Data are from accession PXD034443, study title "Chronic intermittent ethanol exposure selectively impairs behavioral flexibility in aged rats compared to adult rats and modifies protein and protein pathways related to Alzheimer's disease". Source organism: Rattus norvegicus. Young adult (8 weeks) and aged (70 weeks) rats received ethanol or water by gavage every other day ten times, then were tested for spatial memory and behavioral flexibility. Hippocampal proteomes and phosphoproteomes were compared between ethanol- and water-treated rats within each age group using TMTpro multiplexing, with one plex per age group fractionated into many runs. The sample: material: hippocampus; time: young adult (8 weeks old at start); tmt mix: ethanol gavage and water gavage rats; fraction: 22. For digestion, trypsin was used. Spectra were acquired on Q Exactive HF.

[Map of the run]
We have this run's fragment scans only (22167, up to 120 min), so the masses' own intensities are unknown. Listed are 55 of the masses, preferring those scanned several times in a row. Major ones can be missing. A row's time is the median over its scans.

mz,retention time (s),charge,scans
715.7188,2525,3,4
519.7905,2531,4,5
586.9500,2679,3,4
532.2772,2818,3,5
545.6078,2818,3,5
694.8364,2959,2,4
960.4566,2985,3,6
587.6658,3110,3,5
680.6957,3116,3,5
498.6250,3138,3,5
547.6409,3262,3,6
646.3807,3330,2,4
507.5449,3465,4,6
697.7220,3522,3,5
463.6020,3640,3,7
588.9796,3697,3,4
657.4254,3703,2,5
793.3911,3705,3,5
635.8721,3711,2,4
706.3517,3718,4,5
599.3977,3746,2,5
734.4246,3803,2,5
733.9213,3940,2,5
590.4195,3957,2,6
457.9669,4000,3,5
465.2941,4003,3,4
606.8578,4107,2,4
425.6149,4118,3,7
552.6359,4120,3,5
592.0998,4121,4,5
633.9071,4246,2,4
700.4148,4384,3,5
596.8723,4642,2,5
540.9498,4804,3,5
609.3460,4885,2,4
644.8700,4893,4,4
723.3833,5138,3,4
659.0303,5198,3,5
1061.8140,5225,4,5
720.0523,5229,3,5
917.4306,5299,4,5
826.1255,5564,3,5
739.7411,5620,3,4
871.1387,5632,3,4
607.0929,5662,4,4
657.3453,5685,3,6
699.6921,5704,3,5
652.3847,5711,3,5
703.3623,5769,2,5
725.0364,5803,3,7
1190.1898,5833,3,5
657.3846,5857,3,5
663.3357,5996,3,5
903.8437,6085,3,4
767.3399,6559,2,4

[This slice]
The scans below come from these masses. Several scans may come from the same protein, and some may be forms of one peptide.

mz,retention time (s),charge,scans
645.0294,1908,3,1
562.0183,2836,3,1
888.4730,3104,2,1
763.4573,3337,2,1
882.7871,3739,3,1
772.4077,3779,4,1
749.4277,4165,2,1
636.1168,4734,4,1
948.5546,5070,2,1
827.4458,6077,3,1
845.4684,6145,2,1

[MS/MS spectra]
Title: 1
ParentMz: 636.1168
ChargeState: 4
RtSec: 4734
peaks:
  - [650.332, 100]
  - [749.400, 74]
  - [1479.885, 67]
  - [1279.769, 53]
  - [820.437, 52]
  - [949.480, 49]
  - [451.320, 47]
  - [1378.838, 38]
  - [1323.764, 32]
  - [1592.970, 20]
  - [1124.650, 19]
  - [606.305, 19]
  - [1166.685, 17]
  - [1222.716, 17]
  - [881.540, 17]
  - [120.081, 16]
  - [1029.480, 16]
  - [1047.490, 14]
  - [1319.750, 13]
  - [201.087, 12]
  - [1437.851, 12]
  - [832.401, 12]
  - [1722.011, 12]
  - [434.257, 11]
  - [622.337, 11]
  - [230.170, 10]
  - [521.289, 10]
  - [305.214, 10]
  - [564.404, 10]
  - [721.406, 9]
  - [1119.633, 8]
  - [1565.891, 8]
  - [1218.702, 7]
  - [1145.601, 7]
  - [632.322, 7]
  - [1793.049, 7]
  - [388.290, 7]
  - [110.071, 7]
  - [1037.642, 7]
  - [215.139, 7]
Peak annotations: [(451.32, "y_1 +K(tmtpro)"), (881.54, "y_5"), (1037.64, "y_6 +R"), (1166.69, "y_7 +E"), (1279.77, "y_8 +L"), (1378.84, "y_9 +V"), (1479.89, "y_10 +T"), (1592.97, "y_11 +L"), (1722.01, "y_12 +E"), (1793.05, "y_13 +A"), (434.26, "b_1 +(tmtpro)-E"), (521.29, "b_2 +S"), (650.33, "b_3 +E"), (749.40, "b_4 +V"), (820.44, "b_5 +A"), (949.48, "b_6 +E"), (632.32, "b_3-H2O"), (1145.60, "b_8-H2O"), (622.34, "a_3"), (721.41, "a_4"), (201.09, "internal-AE"), (215.14, "internal-LT"), (120.08, "immonium F"), (305.21, "whole tag")]
Putative IDs:
1. (tmtpro)-ESEVAELTVLERPSFVK(tmtpro), 99%

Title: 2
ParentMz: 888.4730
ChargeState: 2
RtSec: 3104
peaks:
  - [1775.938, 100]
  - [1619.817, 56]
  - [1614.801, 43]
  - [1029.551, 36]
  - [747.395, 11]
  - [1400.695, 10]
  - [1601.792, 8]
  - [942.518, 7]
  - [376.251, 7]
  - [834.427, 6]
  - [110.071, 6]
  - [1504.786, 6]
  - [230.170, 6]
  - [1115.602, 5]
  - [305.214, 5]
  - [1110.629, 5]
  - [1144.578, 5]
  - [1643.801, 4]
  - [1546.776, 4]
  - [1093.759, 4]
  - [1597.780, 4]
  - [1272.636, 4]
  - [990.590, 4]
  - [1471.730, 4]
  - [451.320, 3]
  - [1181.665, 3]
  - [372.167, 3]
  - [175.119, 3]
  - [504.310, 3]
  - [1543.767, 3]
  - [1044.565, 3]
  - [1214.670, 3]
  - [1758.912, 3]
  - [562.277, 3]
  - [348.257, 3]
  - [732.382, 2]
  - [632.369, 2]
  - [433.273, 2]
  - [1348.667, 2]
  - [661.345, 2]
Peak annotations: [(175.12, "y_1 +R"), (562.28, "y_4 +QVC(cam)"), (661.35, "y_5 +V"), (732.38, "y_6 +A"), (942.52, "y_8 +PL"), (1029.55, "y_9 +S"), (1144.58, "y_10 +D"), (1272.64, "y_11 +Q"), (1400.70, "y_13 +GA"), (376.25, "b_1 +(tmtpro)-A"), (433.27, "b_2 +G"), (504.31, "b_3 +A"), (632.37, "b_4 +Q"), (747.40, "b_5 +D"), (834.43, "b_6 +S"), (1044.57, "b_8 +PL"), (1115.60, "b_9 +A"), (1214.67, "b_10 +V"), (348.26, "a_1"), (1775.94, "p"), (305.21, "whole tag")]
Putative IDs:
1. (tmtpro)-AGAQDSPLAVQVC(cam)R, 99%

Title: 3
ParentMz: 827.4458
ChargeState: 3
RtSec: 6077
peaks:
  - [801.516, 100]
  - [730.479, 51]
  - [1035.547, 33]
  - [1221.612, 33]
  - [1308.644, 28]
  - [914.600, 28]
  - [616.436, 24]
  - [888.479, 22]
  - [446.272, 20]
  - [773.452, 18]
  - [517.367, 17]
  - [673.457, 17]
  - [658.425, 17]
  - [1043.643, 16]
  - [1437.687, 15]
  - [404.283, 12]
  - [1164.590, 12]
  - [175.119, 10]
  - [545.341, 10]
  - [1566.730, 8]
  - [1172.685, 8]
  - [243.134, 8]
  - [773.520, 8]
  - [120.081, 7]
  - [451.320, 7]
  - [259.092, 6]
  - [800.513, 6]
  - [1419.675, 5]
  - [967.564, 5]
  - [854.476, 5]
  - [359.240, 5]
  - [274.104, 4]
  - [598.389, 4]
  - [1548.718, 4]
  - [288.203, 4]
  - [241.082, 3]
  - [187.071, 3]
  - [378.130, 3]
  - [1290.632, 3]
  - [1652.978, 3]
Peak annotations: [(175.12, "y_1 +R"), (288.20, "y_2 +L"), (359.24, "y_3 +A"), (446.27, "y_4 +S"), (545.34, "y_5 +V"), (658.43, "y_6 +L"), (773.45, "y_7 +D"), (888.48, "y_8 +D"), (1035.55, "y_9 +F"), (1164.59, "y_10 +E"), (1221.61, "y_11 +G"), (1308.64, "y_12 +S"), (1437.69, "y_13 +E"), (1566.73, "y_14 +E"), (404.28, "b_1 +(tmtpro)-V"), (517.37, "b_2 +L"), (616.44, "b_3 +V"), (673.46, "b_4 +G"), (730.48, "b_5 +G"), (801.52, "b_6 +A"), (914.60, "b_7 +L"), (1043.64, "b_8 +E"), (1172.69, "b_9 +E"), (1290.63, "y_12-H2O"), (1419.68, "y_13-H2O"), (1548.72, "y_14-H2O"), (773.52, "a_6"), (187.07, "internal-GE"), (241.08, "internal-EE-H2O"), (243.13, "internal-LE"), (259.09, "internal-EE"), (274.10, "internal-ESG"), (378.13, "internal-FDD"), (120.08, "immonium F")]
Putative IDs:
1. (tmtpro)-VLVGGALEESGEFDDLVSALR, 99%

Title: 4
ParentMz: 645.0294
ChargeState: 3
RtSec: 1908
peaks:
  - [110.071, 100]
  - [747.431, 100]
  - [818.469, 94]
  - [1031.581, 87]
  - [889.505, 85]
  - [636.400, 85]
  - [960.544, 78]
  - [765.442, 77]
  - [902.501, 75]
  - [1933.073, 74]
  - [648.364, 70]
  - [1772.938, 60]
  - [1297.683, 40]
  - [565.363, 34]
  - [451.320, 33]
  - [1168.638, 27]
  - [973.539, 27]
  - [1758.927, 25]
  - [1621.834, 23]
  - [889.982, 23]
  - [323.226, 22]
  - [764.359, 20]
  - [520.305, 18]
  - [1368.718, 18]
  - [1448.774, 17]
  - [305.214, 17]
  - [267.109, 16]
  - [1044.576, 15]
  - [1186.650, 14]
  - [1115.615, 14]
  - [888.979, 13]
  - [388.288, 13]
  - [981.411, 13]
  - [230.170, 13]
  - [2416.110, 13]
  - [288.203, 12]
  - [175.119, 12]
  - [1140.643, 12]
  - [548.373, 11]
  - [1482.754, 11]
Peak annotations: [(451.32, "y_1 +K(tmtpro)"), (565.36, "y_2 +N"), (636.40, "y_3 +A"), (765.44, "y_4 +E"), (902.50, "y_5 +H"), (973.54, "y_6 +A"), (1044.58, "y_7 +A"), (1115.62, "y_8 +A"), (1186.65, "y_9 +A"), (520.31, "b_2 +(tmtpro)-SQ"), (648.36, "b_3 +Q"), (747.43, "b_4 +V"), (818.47, "b_5 +A"), (889.51, "b_6 +A"), (960.54, "b_7 +A"), (1031.58, "b_8 +A"), (1168.64, "b_9 +H"), (1297.68, "b_10 +E"), (1368.72, "b_11 +A"), (1482.75, "b_12 +N"), (1140.64, "a_9"), (1933.07, "p"), (267.11, "internal-HE"), (110.07, "immonium H"), (305.21, "whole tag")]
Putative IDs:
1. (tmtpro)-SQQVAAAAHEANK(tmtpro), 99%

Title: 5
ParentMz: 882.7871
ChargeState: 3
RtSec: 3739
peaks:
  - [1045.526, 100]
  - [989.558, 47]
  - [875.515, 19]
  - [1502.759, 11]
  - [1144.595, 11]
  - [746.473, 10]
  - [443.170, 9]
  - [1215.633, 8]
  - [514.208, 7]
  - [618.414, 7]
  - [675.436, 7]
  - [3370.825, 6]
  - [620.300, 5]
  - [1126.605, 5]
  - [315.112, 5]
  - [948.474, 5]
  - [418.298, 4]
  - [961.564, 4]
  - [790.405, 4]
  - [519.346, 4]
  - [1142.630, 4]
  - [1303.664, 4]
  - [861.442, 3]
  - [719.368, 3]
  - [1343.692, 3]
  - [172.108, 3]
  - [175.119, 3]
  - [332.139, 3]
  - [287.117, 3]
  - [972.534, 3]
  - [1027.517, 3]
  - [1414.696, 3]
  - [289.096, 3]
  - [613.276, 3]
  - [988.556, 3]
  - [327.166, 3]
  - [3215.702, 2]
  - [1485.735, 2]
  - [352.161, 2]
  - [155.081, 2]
Peak annotations: [(175.12, "y_1 +R"), (620.30, "y_6"), (719.37, "y_7 +V"), (790.41, "y_8 +A"), (861.44, "y_9 +A"), (948.47, "y_10 +S"), (1045.53, "y_11 +P"), (1144.60, "y_12 +V"), (1215.63, "y_13 +A"), (1343.69, "y_14 +Q"), (418.30, "b_1 +(tmtpro)-L"), (519.35, "b_2 +T"), (618.41, "b_3 +V"), (675.44, "b_4 +G"), (746.47, "b_5 +A"), (875.52, "b_6 +E"), (989.56, "b_7 +N"), (1303.66, "b_10 +PGC(cam)"), (1502.76, "b_12 +QA"), (1027.52, "y_11-H2O"), (972.53, "b_7-NH3"), (1126.61, "b_9-NH3"), (1414.70, "b_11-NH3"), (1485.74, "b_12-NH3"), (961.56, "a_7"), (155.08, "internal-PG"), (289.10, "internal-C(cam)Q"), (315.11, "internal-PGC(cam)"), (327.17, "internal-PSAA"), (443.17, "internal-PGC(cam)Q"), (514.21, "internal-PGC(cam)QA"), (613.28, "internal-PGC(cam)QAV")]
Putative IDs:
1. (tmtpro)-LTVGAENPGC(cam)QAVPSAAVTASGER, 99%

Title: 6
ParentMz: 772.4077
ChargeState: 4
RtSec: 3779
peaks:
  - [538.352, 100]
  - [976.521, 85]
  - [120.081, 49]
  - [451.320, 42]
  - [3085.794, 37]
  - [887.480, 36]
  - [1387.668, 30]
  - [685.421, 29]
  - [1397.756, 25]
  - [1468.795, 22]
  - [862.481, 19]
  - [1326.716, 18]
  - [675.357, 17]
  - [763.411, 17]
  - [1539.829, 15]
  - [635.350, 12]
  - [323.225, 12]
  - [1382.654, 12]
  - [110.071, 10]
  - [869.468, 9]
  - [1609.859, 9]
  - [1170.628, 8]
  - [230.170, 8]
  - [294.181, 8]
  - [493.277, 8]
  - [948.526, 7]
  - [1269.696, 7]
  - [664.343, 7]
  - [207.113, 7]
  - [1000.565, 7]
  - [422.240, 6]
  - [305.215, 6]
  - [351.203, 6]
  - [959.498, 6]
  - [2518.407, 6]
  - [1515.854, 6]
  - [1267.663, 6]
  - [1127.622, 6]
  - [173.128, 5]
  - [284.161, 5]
Peak annotations: [(451.32, "y_1 +K(tmtpro)"), (538.35, "y_2 +S"), (685.42, "y_3 +F"), (887.48, "y_5 +DS"), (1000.57, "y_6 +L"), (664.34, "b_6"), (763.41, "b_7 +V"), (862.48, "b_8 +V"), (976.52, "b_9 +N"), (1170.63, "b_11 +PP"), (1269.70, "b_12 +V"), (635.35, "b_12²⁺"), (1326.72, "b_13 +G"), (1397.76, "b_14 +A"), (1468.80, "b_15 +A"), (1539.83, "b_16 +A"), (869.47, "y_5-H2O"), (284.16, "b_3-H2O"), (959.50, "b_9-NH3"), (948.53, "a_9"), (294.18, "internal-PPV"), (351.20, "internal-PPVG"), (422.24, "internal-PPVGA"), (493.28, "internal-PPVGAA"), (675.36, "internal-PQHVVN"), (110.07, "immonium H"), (120.08, "immonium F"), (305.22, "whole tag")]
Putative IDs:
1. TSLPQHVVNPPVGAAAAGTSGSSLDSFSK(tmtpro), 99%

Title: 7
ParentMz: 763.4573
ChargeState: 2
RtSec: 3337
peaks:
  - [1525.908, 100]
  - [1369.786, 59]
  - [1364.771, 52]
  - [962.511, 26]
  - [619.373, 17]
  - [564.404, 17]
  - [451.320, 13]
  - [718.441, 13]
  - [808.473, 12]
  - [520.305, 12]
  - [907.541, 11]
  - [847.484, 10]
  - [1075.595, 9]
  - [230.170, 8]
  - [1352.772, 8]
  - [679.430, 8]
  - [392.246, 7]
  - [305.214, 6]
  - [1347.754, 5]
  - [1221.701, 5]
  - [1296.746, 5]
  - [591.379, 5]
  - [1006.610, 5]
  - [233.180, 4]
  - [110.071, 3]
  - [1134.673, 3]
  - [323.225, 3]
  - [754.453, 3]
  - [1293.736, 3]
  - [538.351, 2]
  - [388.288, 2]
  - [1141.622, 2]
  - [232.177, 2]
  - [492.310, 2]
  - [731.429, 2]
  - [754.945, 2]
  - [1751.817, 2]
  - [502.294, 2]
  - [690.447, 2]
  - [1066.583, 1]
Peak annotations: [(451.32, "y_1 +K(tmtpro)"), (564.40, "y_2 +L"), (679.43, "y_3 +D"), (808.47, "y_4 +E"), (907.54, "y_5 +V"), (1006.61, "y_6 +V"), (1134.67, "y_7 +Q"), (392.25, "b_1 +(tmtpro)-S"), (520.31, "b_2 +Q"), (619.37, "b_3 +V"), (718.44, "b_4 +V"), (847.48, "b_5 +E"), (962.51, "b_6 +D"), (1075.60, "b_7 +L"), (502.29, "b_2-H2O"), (492.31, "a_2"), (591.38, "a_3"), (690.45, "a_4"), (754.45, "p-H2O²⁺"), (754.95, "p-NH3²⁺"), (1525.91, "p"), (305.21, "whole tag")]
Putative IDs:
1. (tmtpro)-SQVVEDLK(tmtpro), 99%

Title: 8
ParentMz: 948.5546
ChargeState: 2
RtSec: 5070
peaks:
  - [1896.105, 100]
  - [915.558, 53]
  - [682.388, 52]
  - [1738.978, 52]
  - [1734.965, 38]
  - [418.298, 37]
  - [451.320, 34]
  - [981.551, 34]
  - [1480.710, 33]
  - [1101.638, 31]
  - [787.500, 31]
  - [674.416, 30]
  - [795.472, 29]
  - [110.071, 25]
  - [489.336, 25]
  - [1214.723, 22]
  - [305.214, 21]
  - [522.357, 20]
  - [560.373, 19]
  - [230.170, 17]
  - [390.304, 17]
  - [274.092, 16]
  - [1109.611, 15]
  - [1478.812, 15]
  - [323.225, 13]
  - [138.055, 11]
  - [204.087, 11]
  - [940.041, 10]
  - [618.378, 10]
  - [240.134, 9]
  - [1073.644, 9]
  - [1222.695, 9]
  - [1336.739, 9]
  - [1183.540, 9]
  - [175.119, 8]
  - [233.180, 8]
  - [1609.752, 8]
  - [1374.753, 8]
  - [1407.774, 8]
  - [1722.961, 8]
Peak annotations: [(451.32, "y_1 +K(tmtpro)"), (522.36, "y_2 +A"), (682.39, "y_3 +C(cam)"), (795.47, "y_4 +I"), (981.55, "y_5 +W"), (1109.61, "y_6 +Q"), (1222.70, "y_7 +L"), (1336.74, "y_8 +N"), (1407.77, "y_9 +A"), (1478.81, "y_10 +A"), (418.30, "b_1 +(tmtpro)-I"), (489.34, "b_2 +A"), (560.37, "b_3 +A"), (674.42, "b_4 +N"), (787.50, "b_5 +L"), (915.56, "b_6 +Q"), (1101.64, "b_7 +W"), (1214.72, "b_8 +I"), (1374.75, "b_9 +C(cam)"), (390.30, "a_1"), (1073.64, "a_7"), (940.04, "p-NH3²⁺"), (1896.11, "p"), (305.21, "whole tag")]
Putative IDs:
1. (tmtpro)-IAANLQWIC(cam)AK(tmtpro), 99%

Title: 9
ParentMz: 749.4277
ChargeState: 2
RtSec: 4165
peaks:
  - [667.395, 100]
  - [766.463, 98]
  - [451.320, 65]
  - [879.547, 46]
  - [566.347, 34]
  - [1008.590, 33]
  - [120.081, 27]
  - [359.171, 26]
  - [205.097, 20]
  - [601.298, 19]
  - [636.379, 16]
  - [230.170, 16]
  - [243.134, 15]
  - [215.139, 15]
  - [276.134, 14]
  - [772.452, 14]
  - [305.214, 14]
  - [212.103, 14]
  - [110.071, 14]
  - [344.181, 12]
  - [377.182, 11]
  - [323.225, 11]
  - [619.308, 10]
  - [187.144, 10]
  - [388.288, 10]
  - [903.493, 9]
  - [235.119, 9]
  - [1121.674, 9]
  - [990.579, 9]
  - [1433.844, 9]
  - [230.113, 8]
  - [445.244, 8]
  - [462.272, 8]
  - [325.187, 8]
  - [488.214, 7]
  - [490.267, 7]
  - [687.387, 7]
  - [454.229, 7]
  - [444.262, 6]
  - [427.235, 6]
Peak annotations: [(451.32, "y_1 +K(tmtpro)"), (566.35, "y_2 +D"), (667.40, "y_3 +T"), (766.46, "y_4 +V"), (879.55, "y_5 +I"), (1008.59, "y_6 +E"), (1121.67, "y_7 +L"), (205.10, "b_2 +FG"), (276.13, "b_3 +A"), (377.18, "b_4 +T"), (490.27, "b_5 +L"), (619.31, "b_6 +E"), (990.58, "y_6-H2O"), (359.17, "b_4-H2O"), (601.30, "b_6-H2O"), (462.27, "a_5"), (187.14, "internal-TL-CO"), (212.10, "internal-GAT-H2O"), (215.14, "internal-TL"), (230.11, "internal-GAT"), (243.13, "internal-LE"), (344.18, "internal-TLE"), (120.08, "immonium F"), (305.21, "whole tag")]
Putative IDs:
1. FGATLEIVTDK(tmtpro), 99%

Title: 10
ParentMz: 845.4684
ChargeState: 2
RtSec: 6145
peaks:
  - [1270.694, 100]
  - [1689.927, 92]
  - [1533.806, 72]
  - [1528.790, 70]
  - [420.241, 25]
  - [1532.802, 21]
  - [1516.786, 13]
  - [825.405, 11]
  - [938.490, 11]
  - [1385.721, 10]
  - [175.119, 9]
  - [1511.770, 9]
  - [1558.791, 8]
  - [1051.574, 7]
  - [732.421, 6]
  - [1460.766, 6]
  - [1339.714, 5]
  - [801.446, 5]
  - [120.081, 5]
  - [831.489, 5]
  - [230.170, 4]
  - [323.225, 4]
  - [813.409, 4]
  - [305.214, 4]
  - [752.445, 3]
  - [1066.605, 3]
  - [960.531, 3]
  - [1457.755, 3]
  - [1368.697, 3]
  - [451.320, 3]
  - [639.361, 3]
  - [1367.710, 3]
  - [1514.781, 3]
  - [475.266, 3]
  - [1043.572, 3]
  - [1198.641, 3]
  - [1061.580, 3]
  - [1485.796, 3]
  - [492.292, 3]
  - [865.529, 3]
Peak annotations: [(175.12, "y_1 +R"), (492.29, "y_4 +FGL"), (639.36, "y_5 +F"), (752.45, "y_6 +L"), (865.53, "y_7 +I"), (1066.61, "y_9 +SN"), (1270.69, "y_11 +GF"), (420.24, "b_1 +(tmtpro)-N(deam)"), (825.41, "b_5"), (938.49, "b_6 +I"), (1051.57, "b_7 +L"), (1198.64, "b_8 +F"), (475.27, "y_4-NH3"), (1689.93, "p"), (120.08, "immonium F"), (305.21, "whole tag")]
Putative IDs:
1. (tmtpro)-N(deam)GFSNILFFGLR, 99%

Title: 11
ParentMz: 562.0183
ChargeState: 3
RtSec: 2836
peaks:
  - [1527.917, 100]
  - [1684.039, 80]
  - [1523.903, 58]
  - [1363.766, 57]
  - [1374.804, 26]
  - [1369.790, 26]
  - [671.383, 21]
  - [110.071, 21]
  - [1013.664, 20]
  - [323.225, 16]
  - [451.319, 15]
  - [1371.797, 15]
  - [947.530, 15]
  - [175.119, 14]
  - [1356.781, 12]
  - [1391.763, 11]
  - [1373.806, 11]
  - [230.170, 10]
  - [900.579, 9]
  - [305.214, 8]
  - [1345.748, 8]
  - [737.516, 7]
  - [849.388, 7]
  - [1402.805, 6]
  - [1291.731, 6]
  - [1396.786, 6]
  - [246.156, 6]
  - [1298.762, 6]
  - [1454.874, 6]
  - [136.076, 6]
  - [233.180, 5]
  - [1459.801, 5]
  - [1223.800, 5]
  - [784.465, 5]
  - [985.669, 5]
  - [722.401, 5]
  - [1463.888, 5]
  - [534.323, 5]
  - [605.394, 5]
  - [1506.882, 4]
Peak annotations: [(175.12, "y_1 +R"), (246.16, "y_2 +A"), (671.38, "y_6"), (784.47, "y_7 +L"), (947.53, "y_8 +Y"), (737.52, "b_1 +(tmtpro)-K(tmtpro)"), (900.58, "b_2 +Y"), (1013.66, "b_3 +L"), (1223.80, "b_5 +PL"), (985.67, "a_3"), (1684.04, "p"), (136.08, "immonium Y"), (305.21, "whole tag")]
Putative IDs:
1. (tmtpro)-K(tmtpro)YLPLSQAR, 99%

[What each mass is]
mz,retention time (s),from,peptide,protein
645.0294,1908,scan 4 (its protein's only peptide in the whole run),(tmtpro)-SQQVAAAAHEANK(tmtpro),Bptf (rests on one peptide)
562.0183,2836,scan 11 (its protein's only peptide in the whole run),(tmtpro)-K(tmtpro)YLPLSQAR,Mtr (rests on one peptide)
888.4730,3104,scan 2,(tmtpro)-AGAQDSPLAVQVC(cam)R,Grb14
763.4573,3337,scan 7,(tmtpro)-SQVVEDLK(tmtpro),Daam2
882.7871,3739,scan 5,(tmtpro)-LTVGAENPGC(cam)QAVPSAAVTASGER,Mpdz
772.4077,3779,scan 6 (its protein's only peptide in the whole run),TSLPQHVVNPPVGAAAAGTSGSSLDSFSK(tmtpro),Prrt3 (rests on one peptide)
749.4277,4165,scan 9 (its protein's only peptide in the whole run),FGATLEIVTDK(tmtpro),Etf1 (rests on one peptide)
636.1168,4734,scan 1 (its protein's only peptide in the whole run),(tmtpro)-ESEVAELTVLERPSFVK(tmtpro),a variant or close relative of Robo1 (rests on one peptide)
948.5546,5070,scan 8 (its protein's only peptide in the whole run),(tmtpro)-IAANLQWIC(cam)AK(tmtpro),Camsap1 (rests on one peptide)
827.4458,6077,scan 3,(tmtpro)-VLVGGALEESGEFDDLVSALR,Daam2
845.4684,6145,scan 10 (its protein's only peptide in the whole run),(tmtpro)-N(deam)GFSNILFFGLR,Slc25a51 (rests on one peptide)

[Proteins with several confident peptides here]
- Scans 3 and 7: 2 peptides of Dishevelled associated activator of morphogenesis 2 (Daam2, A0A0G2K988). These scans cover residues 127-134 and 1058-1078 of its 1115 residues.